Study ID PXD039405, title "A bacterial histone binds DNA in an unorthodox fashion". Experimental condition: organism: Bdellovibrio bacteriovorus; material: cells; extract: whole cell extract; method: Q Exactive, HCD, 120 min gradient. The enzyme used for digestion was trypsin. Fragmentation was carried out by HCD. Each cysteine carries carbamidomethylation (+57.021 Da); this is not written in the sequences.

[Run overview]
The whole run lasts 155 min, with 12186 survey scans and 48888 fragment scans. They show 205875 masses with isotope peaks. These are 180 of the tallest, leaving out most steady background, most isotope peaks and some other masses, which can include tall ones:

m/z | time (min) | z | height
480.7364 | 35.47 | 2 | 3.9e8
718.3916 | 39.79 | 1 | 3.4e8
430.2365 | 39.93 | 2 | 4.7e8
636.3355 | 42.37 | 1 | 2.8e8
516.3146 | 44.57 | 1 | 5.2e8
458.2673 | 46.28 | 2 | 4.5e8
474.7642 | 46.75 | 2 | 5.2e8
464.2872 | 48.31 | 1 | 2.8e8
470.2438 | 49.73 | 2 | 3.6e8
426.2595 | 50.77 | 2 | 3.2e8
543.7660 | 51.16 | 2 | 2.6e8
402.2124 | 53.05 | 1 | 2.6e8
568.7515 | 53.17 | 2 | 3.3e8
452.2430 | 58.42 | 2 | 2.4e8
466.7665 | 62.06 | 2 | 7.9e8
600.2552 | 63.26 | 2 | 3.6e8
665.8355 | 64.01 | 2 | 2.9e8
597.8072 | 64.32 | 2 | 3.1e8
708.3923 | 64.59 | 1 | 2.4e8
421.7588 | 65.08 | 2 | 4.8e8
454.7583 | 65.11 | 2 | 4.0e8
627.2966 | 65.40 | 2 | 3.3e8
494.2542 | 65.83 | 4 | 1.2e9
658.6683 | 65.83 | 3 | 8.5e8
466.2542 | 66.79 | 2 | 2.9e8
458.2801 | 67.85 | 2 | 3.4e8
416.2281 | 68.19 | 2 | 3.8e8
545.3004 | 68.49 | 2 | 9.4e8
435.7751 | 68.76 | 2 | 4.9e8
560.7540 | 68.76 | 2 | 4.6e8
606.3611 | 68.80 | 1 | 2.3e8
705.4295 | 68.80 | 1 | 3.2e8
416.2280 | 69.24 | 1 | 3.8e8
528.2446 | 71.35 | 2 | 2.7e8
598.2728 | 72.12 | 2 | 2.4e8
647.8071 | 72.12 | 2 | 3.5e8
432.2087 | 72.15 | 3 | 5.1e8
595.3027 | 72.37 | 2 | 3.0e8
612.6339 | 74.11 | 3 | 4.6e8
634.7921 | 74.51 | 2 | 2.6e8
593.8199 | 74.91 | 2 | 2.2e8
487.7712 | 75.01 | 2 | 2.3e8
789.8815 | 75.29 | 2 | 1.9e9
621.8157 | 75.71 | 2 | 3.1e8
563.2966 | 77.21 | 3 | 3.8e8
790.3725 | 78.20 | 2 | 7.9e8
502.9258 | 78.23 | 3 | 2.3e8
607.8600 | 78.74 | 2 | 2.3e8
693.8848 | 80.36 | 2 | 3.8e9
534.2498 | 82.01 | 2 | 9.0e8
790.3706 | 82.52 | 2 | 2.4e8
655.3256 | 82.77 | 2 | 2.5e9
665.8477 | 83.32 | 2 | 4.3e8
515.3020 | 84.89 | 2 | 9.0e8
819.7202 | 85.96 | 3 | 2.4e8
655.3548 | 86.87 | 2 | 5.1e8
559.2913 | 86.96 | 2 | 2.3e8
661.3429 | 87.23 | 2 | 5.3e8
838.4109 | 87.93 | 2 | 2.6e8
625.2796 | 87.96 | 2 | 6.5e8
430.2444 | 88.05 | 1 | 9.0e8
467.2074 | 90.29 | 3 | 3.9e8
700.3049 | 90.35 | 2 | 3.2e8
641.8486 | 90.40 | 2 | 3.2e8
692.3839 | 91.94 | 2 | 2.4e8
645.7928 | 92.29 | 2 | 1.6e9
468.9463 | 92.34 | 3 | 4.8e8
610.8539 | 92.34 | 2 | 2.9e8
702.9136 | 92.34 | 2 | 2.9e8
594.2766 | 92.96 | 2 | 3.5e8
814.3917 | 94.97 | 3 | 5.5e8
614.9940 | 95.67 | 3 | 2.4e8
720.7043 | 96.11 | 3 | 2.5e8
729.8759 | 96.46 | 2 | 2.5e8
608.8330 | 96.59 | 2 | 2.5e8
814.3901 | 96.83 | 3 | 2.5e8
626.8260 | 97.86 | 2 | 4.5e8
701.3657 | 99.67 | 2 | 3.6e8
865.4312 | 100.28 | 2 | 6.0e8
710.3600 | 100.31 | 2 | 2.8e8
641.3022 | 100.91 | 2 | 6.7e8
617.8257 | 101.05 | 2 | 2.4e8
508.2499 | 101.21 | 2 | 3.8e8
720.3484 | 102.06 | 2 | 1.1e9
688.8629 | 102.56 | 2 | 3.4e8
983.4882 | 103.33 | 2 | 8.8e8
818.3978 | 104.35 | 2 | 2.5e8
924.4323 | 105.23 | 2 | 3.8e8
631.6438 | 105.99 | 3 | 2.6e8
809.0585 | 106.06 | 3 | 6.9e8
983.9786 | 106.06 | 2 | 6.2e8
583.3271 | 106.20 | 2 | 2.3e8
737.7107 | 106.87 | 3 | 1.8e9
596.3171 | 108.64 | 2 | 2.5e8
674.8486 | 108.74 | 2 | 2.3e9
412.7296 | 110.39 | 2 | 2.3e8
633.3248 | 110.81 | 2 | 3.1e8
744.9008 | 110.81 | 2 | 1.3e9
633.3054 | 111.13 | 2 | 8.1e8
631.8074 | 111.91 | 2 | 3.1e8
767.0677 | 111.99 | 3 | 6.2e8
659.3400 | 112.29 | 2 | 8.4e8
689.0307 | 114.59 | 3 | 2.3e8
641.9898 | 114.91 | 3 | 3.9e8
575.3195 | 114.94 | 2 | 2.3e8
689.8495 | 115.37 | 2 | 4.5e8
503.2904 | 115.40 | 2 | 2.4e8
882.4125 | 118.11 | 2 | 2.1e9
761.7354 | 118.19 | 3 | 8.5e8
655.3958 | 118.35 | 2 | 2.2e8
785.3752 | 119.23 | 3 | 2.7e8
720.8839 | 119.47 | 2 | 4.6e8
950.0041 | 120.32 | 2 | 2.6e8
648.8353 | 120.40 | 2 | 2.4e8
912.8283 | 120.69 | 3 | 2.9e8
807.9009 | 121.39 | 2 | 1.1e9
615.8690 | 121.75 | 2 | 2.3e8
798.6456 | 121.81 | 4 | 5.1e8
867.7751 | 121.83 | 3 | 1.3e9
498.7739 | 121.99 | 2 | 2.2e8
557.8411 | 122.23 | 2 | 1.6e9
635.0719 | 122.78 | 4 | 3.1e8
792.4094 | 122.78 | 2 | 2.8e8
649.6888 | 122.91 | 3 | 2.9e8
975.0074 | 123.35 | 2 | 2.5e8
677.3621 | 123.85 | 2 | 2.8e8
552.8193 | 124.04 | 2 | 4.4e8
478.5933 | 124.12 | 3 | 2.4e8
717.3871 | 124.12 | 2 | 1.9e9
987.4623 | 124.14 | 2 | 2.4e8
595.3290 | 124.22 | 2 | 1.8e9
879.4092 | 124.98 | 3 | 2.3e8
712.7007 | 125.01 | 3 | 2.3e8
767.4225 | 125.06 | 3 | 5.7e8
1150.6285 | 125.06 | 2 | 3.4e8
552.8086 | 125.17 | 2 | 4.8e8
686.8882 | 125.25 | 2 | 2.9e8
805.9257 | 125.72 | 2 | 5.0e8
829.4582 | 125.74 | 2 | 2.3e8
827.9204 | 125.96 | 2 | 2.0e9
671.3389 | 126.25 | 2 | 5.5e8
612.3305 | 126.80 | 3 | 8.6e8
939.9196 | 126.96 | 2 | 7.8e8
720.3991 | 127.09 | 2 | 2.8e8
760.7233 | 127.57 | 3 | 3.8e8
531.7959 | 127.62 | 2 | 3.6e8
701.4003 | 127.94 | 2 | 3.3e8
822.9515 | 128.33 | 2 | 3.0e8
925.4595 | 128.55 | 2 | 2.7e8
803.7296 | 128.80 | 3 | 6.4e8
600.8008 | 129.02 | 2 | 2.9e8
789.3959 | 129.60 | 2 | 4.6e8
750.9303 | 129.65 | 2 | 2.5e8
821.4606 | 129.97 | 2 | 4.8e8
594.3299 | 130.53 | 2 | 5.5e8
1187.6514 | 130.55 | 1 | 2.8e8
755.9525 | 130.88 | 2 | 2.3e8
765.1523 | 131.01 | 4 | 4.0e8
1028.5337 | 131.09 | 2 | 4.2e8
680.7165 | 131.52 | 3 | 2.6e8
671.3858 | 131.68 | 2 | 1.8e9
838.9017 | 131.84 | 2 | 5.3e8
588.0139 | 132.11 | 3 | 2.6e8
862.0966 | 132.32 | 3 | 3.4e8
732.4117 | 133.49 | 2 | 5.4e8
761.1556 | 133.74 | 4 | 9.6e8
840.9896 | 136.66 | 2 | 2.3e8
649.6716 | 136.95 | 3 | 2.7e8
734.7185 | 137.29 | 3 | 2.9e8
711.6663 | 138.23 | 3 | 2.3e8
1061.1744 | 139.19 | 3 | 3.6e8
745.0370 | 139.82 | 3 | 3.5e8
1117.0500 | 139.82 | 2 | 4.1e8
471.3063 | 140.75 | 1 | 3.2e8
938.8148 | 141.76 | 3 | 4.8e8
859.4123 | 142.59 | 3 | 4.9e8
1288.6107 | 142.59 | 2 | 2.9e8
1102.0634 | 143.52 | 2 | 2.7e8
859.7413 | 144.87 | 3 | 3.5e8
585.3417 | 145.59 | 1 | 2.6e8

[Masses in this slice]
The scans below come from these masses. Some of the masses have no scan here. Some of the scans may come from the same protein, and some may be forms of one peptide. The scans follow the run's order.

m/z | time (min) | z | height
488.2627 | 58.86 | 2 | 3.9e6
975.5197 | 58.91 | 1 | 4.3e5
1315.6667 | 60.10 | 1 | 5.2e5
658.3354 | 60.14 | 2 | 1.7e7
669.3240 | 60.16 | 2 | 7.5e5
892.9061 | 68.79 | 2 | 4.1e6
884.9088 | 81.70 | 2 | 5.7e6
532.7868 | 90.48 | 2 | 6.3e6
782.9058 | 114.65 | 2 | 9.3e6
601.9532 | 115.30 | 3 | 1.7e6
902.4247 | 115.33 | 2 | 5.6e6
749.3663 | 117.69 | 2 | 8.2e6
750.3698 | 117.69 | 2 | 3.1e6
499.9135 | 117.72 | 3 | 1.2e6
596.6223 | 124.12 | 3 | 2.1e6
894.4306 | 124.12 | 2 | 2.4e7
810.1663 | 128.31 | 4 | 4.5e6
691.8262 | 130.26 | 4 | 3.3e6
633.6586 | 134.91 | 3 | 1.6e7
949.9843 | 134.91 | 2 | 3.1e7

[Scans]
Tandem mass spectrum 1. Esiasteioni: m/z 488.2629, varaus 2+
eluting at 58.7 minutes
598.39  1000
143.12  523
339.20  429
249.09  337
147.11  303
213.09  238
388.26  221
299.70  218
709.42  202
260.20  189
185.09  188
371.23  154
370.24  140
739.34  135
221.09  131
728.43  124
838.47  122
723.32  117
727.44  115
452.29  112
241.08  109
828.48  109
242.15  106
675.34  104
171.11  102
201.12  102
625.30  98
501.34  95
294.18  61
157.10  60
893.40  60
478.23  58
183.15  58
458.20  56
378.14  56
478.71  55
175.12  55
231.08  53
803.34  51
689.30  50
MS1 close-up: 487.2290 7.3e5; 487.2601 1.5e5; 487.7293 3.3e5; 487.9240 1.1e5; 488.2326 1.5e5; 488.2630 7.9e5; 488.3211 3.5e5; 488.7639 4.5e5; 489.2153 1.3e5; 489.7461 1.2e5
Leading candidate: M(+15.99)TEPIQIK
Certainty: 99%
Protein: Transketolase-like pyrimidine-binding domain-containing protein (Bd3475, Q6MHR5)
Fragment ions:
y1	147.11
b2-CH4SO	185.09
a2	221.09
b2-H2O	231.08
internal-IQ	242.15
b2	249.09
y2	260.20
y5(2+)	299.70
internal-PIQ	339.20
y3-H2O	370.24
y3-NH3	371.23
y3	388.26
internal-PIQI	452.29
y4	501.34
y5	598.39
y6-H2O	709.42
y6	727.44
y7	828.48

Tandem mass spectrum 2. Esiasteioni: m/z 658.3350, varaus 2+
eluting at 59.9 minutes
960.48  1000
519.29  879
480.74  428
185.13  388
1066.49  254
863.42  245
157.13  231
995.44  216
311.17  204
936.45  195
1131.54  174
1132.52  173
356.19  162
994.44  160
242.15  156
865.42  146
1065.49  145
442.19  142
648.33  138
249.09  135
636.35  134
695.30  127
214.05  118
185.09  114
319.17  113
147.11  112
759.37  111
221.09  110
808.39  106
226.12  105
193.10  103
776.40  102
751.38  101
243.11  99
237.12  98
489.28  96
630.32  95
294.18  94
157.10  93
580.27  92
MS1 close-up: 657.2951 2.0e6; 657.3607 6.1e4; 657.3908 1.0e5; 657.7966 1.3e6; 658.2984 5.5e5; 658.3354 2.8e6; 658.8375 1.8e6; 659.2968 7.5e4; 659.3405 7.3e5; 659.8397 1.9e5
Leading candidate: LAGNPSQEPQFK
Certainty: 99%
Protein: Transketolase-like pyrimidine-binding domain-containing protein (Bd3475, Q6MHR5)
Fragment ions:
y1	147.11
internal-PS-CO	157.10
a2	157.13
internal-PS	185.09
b2	185.13
internal-PQ	226.12
b3	242.15
internal-AGN	243.11
y2	294.18
b4	356.19
internal-PSQE	442.19
y8(2+)	480.74
y4	519.29
y5-H2O	630.32
y5	648.33
y6	776.40
y7	863.42
y8	960.48
y10	1131.54

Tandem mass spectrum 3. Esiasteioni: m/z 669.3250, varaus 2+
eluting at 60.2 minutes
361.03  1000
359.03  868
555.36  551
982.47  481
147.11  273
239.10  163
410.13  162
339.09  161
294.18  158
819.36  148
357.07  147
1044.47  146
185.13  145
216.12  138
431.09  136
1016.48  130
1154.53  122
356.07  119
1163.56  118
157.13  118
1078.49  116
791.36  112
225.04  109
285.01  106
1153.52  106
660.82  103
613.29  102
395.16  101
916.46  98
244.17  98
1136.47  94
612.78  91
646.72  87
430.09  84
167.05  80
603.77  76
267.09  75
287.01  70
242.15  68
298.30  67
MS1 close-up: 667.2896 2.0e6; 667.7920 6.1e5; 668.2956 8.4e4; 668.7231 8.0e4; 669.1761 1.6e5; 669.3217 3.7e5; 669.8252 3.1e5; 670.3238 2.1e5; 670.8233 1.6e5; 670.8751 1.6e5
Relative to scan 2, this peptide measures about 21.98 Da heavier. The peaks in common include that scan's b2, b3, y1 and y2. Moved by the same mass: scan 2's y8 to 982.47, y10 to 1153.52.
Leading candidate: LAGNPSQEPQFK with a sodium ion in place of a proton (+21.982 Da) (unlocalised)
Certainty: 90%
Protein: Transketolase-like pyrimidine-binding domain-containing protein (Bd3475, Q6MHR5)
Fragment ions:
y1	147.11
a2	157.13
b2	185.13
b3	242.15
y2	294.18
y11-H2O(2+)	603.77
y11(2+)	612.78
y11(2+) 13C	613.29
p-NH3(2+)	660.82
a8	791.36
b8	819.36
y8	982.47
a10	1016.48
b10	1044.47
y9-H2O	1078.49
y10	1153.52

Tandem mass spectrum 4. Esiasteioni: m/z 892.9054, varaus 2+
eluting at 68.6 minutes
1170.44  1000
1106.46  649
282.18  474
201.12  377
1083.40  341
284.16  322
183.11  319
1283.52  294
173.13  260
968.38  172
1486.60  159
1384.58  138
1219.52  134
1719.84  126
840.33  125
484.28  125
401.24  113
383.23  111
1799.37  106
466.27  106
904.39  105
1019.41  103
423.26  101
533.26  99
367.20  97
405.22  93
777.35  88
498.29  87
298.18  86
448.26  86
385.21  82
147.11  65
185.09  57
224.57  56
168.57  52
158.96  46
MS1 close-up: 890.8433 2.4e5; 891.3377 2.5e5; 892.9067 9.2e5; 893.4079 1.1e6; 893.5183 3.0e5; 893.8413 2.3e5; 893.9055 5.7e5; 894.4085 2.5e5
Leading candidate: VTVTTISDGACM(+15.99)EGEAK
Certainty: 99%
Protein: Transketolase-like pyrimidine-binding domain-containing protein (Bd3475, Q6MHR5)
Fragment ions:
y1	147.11
a2	173.13
b2-H2O	183.11
b2	201.12
b3-H2O	282.18
b4-H2O	383.23
b4	401.24
b5-H2O	484.28
y5	533.26
y7	840.33
y9	968.38
y10-CH4SO	1019.41
y10	1083.40
y11	1170.44
y12-CH4SO	1219.52
y12	1283.52
y13	1384.58

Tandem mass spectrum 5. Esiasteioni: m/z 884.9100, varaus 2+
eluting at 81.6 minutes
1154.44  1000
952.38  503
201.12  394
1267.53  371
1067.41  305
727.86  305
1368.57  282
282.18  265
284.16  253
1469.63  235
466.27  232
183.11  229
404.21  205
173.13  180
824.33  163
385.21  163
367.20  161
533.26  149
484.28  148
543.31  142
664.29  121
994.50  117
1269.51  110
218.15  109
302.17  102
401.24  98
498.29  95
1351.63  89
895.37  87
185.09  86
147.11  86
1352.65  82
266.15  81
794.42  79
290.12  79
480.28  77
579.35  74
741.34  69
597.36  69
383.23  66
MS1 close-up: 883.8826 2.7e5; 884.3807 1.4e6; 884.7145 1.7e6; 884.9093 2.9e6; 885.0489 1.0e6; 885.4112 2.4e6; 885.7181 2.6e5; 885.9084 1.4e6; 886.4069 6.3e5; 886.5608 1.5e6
Relative to scan 4, the neutral mass is about 15.99 Da lighter. The peaks in common include that scan's b2, b4, y1 and y5. Moved by the same mass: scan 4's y7 to 824.33, y9 to 952.38, y10 to 1067.41, y11 to 1154.44, y12 to 1267.53.
Leading candidate: VTVTTISDGACMEGEAK
Certainty: 99%
Protein: Transketolase-like pyrimidine-binding domain-containing protein (Bd3475, Q6MHR5)
Fragment ions:
y1	147.11
a2	173.13
b2-H2O	183.11
b2	201.12
y2	218.15
b3-H2O	282.18
internal-TVT-H2O	284.16
internal-TVT	302.17
b4-H2O	383.23
b4	401.24
y4	404.21
b5-H2O	484.28
y5	533.26
b6-H2O	597.36
y6	664.29
y7	824.33
y8	895.37
y9	952.38
y10	1067.41
y11	1154.44
y12	1267.53
y13	1368.57
y14	1469.63

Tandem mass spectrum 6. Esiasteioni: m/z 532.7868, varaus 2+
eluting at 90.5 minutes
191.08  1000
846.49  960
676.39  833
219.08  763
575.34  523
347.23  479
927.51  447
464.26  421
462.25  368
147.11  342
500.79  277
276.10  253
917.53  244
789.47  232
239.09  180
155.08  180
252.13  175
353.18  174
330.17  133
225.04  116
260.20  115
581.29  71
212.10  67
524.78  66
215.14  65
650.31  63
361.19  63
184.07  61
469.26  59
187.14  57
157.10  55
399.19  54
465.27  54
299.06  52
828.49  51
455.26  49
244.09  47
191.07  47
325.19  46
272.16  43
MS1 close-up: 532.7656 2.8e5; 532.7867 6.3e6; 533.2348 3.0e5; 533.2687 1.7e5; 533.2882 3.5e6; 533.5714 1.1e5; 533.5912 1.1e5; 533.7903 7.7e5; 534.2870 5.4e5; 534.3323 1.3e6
Leading candidate: M(+15.99)AGLTLDSLK
Certainty: 99%
Protein: Transketolase-like pyrimidine-binding domain-containing protein (Bd3475, Q6MHR5)
Fragment ions:
y1	147.11
b2-CH4SO	155.08
internal-LT-CO	187.14
a2	191.08
b3-CH4SO	212.10
internal-LT	215.14
b2	219.08
y2	260.20
internal-GLT	272.16
b3	276.10
b4-CH4SO	325.19
internal-TLD	330.17
y3	347.23
y4	462.25
p-CH4SO(2+)	500.79
y5	575.34
y6	676.39
y7	789.47
y8-H2O	828.49
y8	846.49
y9	917.53

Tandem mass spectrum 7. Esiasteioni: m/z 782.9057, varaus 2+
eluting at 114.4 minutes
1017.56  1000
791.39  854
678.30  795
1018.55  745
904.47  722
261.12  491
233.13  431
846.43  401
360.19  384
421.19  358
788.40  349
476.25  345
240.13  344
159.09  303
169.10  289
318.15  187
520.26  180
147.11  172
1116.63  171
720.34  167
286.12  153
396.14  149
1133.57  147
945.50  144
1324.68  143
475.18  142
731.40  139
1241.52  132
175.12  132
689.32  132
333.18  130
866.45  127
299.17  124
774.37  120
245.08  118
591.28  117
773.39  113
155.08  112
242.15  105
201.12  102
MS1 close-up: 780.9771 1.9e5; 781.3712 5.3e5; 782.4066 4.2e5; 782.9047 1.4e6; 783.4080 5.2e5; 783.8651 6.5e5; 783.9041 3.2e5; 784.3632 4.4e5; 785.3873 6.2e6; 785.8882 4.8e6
Leading candidate: MGPYVLIISDNNTK
Certainty: 99%
Protein: Transketolase-like pyrimidine-binding domain-containing protein (Bd3475, Q6MHR5)
Fragment ions:
y1	147.11
internal-GP	155.08
internal-IS	201.12
internal-PY-CO	233.13
internal-PY	261.12
b3	286.12
internal-GPY	318.15
internal-PYV	360.19
y4	476.25
y5	591.28
y6	678.30
y7-H2O	773.39
y7	791.39
y8	904.47
y9	1017.56
y10	1116.63

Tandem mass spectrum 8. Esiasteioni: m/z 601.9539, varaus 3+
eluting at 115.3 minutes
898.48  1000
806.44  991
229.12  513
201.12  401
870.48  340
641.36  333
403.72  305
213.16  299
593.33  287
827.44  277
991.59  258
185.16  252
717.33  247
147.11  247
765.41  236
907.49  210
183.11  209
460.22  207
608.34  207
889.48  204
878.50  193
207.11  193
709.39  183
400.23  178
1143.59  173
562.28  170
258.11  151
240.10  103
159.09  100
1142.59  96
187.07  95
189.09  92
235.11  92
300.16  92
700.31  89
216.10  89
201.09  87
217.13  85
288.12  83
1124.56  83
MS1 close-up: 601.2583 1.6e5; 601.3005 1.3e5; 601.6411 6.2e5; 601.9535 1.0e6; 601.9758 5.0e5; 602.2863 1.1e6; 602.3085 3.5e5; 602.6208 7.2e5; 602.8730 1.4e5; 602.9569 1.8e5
Leading candidate: IDAESFSM(+15.99)TPTFNSLK
Certainty: 90%
Protein: Transketolase-like pyrimidine-binding domain-containing protein (Bd3475, Q6MHR5)
Fragment ions:
y1	147.11
a2	201.12
b2	229.12
internal-AES	288.12
b3	300.16
y7(2+)	403.72
y10-H2O(2+)	562.28
y5	608.34
y6	709.39
y7	806.44
y8-H2O	889.48
y8	907.49

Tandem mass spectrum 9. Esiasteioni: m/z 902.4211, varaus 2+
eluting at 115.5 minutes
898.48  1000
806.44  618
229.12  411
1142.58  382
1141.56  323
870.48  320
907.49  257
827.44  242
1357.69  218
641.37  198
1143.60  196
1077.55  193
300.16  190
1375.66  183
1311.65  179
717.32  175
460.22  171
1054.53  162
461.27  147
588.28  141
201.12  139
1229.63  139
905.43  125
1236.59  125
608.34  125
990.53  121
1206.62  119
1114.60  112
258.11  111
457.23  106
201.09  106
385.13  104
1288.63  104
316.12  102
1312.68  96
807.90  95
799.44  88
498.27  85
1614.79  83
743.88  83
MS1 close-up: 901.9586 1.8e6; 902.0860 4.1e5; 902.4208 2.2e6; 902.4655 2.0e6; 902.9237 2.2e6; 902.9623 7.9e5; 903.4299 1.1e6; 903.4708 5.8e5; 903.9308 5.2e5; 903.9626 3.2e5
Same neutral mass as scan 8, at another charge and at about the same time. Recurring here: scan 8's b2, b3, y5, y7 and y8.
Leading candidate: IDAESFSM(+15.99)TPTFNSLK
Certainty: 90%
Protein: Transketolase-like pyrimidine-binding domain-containing protein (Bd3475, Q6MHR5)
Fragment ions:
a2	201.12
b2	229.12
b3	300.16
internal-DAE	316.12
internal-PTFN	460.22
y4	461.27
y5	608.34
y7	806.44
y8	907.49
y9-CH4SO	990.53
y9	1054.53
y10	1141.56
y11	1288.63
y12-CH4SO	1311.65
y12	1375.66

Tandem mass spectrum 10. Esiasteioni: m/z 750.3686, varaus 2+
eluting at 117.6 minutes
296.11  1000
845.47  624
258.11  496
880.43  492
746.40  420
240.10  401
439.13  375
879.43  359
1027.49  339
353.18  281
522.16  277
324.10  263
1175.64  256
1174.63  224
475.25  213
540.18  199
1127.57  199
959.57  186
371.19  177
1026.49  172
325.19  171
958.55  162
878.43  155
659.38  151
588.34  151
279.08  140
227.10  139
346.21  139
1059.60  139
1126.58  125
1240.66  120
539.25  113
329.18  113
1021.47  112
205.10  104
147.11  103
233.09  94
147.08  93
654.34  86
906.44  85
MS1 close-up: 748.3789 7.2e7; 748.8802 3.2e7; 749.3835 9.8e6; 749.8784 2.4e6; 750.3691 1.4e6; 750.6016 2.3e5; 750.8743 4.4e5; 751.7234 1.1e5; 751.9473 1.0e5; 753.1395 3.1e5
Leading candidate: CYDTIVSAIEQAK with an M+2 precursor
Certainty: 99%
Protein: Transketolase-like pyrimidine-binding domain-containing protein (Bd3475, Q6MHR5)
Fragment ions:
y1	147.11
internal-EQ-H2O	240.10
internal-EQ	258.11
a2	296.11
b2	324.10
y3-NH3	329.18
y3	346.21
internal-IEQ-H2O	353.18
internal-IEQ	371.19
b3	439.13
y4	475.25
b4-H2O	522.16
b4	540.18
y5	588.34
y6	659.38
y7	746.40
y8	845.47
y9	958.55
y10	1059.60
y11	1174.63
y11 13C	1175.64

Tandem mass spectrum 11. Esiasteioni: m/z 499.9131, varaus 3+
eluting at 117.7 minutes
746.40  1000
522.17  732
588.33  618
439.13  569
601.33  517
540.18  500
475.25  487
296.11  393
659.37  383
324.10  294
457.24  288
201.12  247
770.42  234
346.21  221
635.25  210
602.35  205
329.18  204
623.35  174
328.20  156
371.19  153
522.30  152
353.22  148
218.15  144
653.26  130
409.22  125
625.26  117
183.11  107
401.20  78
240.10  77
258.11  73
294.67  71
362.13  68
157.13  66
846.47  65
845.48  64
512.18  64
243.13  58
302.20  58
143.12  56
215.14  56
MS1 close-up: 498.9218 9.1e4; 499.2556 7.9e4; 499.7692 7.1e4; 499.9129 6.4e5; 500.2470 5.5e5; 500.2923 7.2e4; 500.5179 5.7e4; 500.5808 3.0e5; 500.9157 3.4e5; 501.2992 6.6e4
Leading candidate: CYDTIVSAIEQAK
Certainty: 99%
Protein: Transketolase-like pyrimidine-binding domain-containing protein (Bd3475, Q6MHR5)
Fragment ions:
y2-NH3	201.12
internal-TI	215.14
y2	218.15
internal-EQ-H2O	240.10
internal-IE	243.13
internal-EQ	258.11
y5(2+)	294.67
a2	296.11
b2	324.10
y3-H2O	328.20
y3-NH3	329.18
y3	346.21
internal-IEQ	371.19
internal-SAIE	401.20
b3	439.13
y4-H2O	457.24
y4	475.25
a4	512.18
b4-H2O	522.17
b4	540.18
y5	588.33
a5	625.26
b5-H2O	635.25
b5	653.26
y6	659.37
y7	746.40
y8	845.48

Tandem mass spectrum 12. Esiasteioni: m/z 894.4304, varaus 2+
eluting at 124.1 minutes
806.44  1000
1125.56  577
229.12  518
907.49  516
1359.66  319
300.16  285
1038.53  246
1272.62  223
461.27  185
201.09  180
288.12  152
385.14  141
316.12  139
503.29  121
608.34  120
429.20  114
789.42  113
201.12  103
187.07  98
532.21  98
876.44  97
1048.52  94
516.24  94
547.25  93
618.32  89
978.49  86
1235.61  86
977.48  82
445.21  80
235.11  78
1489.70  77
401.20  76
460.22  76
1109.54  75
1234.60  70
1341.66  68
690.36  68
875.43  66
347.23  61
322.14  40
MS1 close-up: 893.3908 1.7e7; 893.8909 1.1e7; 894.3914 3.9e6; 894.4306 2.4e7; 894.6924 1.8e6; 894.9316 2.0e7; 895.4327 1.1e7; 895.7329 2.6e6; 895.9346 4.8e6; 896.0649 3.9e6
Relative to scan 9, the neutral mass is about 15.98 Da lighter. Shared peaks include scan 9's b2, b3, y4, y5, y7 and y8. Shifted by that mass: that scan's y9 to 1038.53, y10 to 1125.56, y11 to 1272.62, y12 to 1359.66.
Leading candidate: IDAESFSMTPTFNSLK
Certainty: 99%
Protein: Transketolase-like pyrimidine-binding domain-containing protein (Bd3475, Q6MHR5)
Fragment ions:
internal-DA	187.07
internal-AE	201.09
a2	201.12
b2	229.12
internal-SF	235.11
internal-AES	288.12
b3	300.16
internal-DAE	316.12
internal-SFS	322.14
y3	347.23
a4	401.20
b4	429.20
internal-PTFN	460.22
y4	461.27
internal-PTFNS	547.25
y5	608.34
y7-NH3	789.42
y7	806.44
y8	907.49
y9	1038.53
y10	1125.56
y11	1272.62
y12-H2O	1341.66
y12	1359.66

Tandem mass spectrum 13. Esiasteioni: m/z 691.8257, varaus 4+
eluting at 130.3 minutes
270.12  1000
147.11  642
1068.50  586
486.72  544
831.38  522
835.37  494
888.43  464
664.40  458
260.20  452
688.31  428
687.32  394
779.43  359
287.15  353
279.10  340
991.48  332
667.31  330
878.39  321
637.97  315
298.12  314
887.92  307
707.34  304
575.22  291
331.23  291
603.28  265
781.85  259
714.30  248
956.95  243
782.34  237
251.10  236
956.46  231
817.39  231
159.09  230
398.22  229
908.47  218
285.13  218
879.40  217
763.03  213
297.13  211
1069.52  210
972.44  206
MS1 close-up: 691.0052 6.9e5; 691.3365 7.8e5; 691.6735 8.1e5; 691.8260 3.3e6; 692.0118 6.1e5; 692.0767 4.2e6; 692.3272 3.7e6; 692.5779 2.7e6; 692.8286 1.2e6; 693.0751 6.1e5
Leading candidate: QWYDLFHIVNDAGHCEN(+0.98)GLYALK
Certainty: 99%
Protein: Transketolase-like pyrimidine-binding domain-containing protein (Bd3475, Q6MHR5)
Fragment ions:
y1	147.11
Imm-W	159.09
internal-YD-CO	251.10
y2	260.20
internal-YD	279.10
internal-FH	285.13
a2	287.15
b2-H2O	297.13
b2-NH3	298.12
y3	331.23
internal-LFH	398.22
b7-H2O(2+)	486.72
b4-H2O	575.22
y10(2+)	603.28
y17(3+)	637.97
y6	664.40
y12(2+)	667.31
p-H2O(4+)	687.32
b5-H2O	688.31
b11-H2O(2+)	707.34
y20(3+)	763.03
y7	779.43
y14(2+)	781.85
y21(3+)	817.39
y15(2+)	831.38
b6-H2O	835.37
y16(2+)	887.92
y16(2+) 13C	888.43
y8	908.47
y17(2+)	956.46
b7-H2O	972.44
y9	1068.50

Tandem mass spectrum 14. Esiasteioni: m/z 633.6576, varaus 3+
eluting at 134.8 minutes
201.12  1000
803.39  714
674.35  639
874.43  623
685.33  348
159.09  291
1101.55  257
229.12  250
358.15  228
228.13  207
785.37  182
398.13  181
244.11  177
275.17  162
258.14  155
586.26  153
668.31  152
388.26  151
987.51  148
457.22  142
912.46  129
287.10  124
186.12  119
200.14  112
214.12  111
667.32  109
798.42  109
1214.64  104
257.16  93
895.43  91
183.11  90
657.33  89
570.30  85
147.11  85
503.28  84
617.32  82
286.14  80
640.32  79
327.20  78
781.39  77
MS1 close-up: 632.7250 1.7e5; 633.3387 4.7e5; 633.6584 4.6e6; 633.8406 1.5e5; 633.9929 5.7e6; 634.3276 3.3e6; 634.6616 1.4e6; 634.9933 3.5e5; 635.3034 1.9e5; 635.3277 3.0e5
Leading candidate: DLGWNVINLAEGNDLQK
Certainty: 99%
Protein: Transketolase-like pyrimidine-binding domain-containing protein (Bd3475, Q6MHR5)
Fragment ions:
y1	147.11
Imm-W	159.09
internal-NV-CO	186.12
internal-IN-CO	200.14
a2	201.12
internal-NV	214.12
internal-IN	228.13
b2	229.12
internal-GW	244.11
y2-H2O	257.16
a3	258.14
y2	275.17
b3	286.14
internal-GND	287.10
internal-NVI	327.20
internal-GWN	358.15
y3	388.26
internal-GWNV	457.22
y4	503.28
b5	586.26
y5	617.32
a6	657.33
b6-H2O	667.32
b6-NH3	668.31
y6	674.35
b6	685.33
b7-NH3	781.39
b7	798.42
y7	803.39
y8	874.43
b8-NH3	895.43
b8	912.46
y9	987.51
y10	1101.55
y11	1214.64

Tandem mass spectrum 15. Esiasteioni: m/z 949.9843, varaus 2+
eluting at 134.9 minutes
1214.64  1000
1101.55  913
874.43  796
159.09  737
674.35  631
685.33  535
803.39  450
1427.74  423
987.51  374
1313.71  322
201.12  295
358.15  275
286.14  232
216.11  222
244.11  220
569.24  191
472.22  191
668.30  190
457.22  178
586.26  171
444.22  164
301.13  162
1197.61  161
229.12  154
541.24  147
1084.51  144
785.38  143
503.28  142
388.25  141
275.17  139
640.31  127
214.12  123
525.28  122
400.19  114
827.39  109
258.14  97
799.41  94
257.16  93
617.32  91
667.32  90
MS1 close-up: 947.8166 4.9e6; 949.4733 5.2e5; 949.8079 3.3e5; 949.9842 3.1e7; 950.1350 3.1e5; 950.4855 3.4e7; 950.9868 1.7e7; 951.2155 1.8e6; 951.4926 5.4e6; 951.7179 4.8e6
Same neutral mass as scan 14, in a different charge state and at about the same time. The peaks in common include that scan's y4, y5, y6, y7, y8, y9, y10 and y11.
Leading candidate: DLGWNVINLAEGNDLQK
Certainty: 99%
Protein: Transketolase-like pyrimidine-binding domain-containing protein (Bd3475, Q6MHR5)
Fragment ions:
Imm-W	159.09
a2	201.12
internal-NV	214.12
internal-GW-CO	216.11
b2	229.12
internal-GW	244.11
y2-H2O	257.16
a3	258.14
y2	275.17
b3	286.14
internal-WN	301.13
internal-GWN	358.15
y3	388.25
a4	444.22
internal-GWNV	457.22
b4	472.22
y4	503.28
b5-NH3	569.24
b5	586.26
y5	617.32
b6-H2O	667.32
b6-NH3	668.30
y6	674.35
b6	685.33
y7-H2O	785.38
y7	803.39
y8	874.43
y9	987.51
y10	1101.55
y11-NH3	1197.61
y11	1214.64
y12	1313.71
y13	1427.74

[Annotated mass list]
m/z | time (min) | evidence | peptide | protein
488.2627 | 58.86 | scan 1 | M(+15.99)TEPIQIK | Transketolase-like pyrimidine-binding domain-containing protein (Q6MHR5)
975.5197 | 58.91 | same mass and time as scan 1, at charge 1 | M(+15.99)TEPIQIK | Transketolase-like pyrimidine-binding domain-containing protein (Q6MHR5)
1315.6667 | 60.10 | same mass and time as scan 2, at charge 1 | LAGNPSQEPQFK | Transketolase-like pyrimidine-binding domain-containing protein (Q6MHR5)
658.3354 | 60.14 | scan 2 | LAGNPSQEPQFK | Transketolase-like pyrimidine-binding domain-containing protein (Q6MHR5)
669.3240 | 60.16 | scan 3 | LAGNPSQEPQFK with a sodium ion in place of a proton (+21.982 Da); the site is not settled | Transketolase-like pyrimidine-binding domain-containing protein (Q6MHR5)
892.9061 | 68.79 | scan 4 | VTVTTISDGACM(+15.99)EGEAK | Transketolase-like pyrimidine-binding domain-containing protein (Q6MHR5)
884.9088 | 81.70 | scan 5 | VTVTTISDGACMEGEAK | Transketolase-like pyrimidine-binding domain-containing protein (Q6MHR5)
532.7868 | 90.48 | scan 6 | M(+15.99)AGLTLDSLK | Transketolase-like pyrimidine-binding domain-containing protein (Q6MHR5)
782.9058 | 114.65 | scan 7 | MGPYVLIISDNNTK | Transketolase-like pyrimidine-binding domain-containing protein (Q6MHR5)
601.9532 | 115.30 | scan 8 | IDAESFSM(+15.99)TPTFNSLK | Transketolase-like pyrimidine-binding domain-containing protein (Q6MHR5)
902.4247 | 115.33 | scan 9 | IDAESFSM(+15.99)TPTFNSLK | Transketolase-like pyrimidine-binding domain-containing protein (Q6MHR5)
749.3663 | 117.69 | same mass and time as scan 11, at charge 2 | CYDTIVSAIEQAK | Transketolase-like pyrimidine-binding domain-containing protein (Q6MHR5)
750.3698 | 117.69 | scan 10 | CYDTIVSAIEQAK with an M+2 precursor | Transketolase-like pyrimidine-binding domain-containing protein (Q6MHR5)
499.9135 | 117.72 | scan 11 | CYDTIVSAIEQAK | Transketolase-like pyrimidine-binding domain-containing protein (Q6MHR5)
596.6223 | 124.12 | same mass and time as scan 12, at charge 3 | IDAESFSMTPTFNSLK | Transketolase-like pyrimidine-binding domain-containing protein (Q6MHR5)
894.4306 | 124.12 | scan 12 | IDAESFSMTPTFNSLK | Transketolase-like pyrimidine-binding domain-containing protein (Q6MHR5)
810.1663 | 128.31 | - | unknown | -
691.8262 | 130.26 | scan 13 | QWYDLFHIVNDAGHCEN(+0.98)GLYALK | Transketolase-like pyrimidine-binding domain-containing protein (Q6MHR5)
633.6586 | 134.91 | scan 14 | DLGWNVINLAEGNDLQK | Transketolase-like pyrimidine-binding domain-containing protein (Q6MHR5)
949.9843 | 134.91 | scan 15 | DLGWNVINLAEGNDLQK | Transketolase-like pyrimidine-binding domain-containing protein (Q6MHR5)

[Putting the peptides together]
- Scans 1, 2, 3, 4, 5, 6, 7, 8, 9, 10, 11, 12, 13, 14 and 15: 9 peptides of Transketolase-like pyrimidine-binding domain-containing protein (Bd3475, Q6MHR5). These scans cover residues 1-8, 11-22, 88-110, 115-124, 175-191, 206-219 and 224-269 of its 677 residues.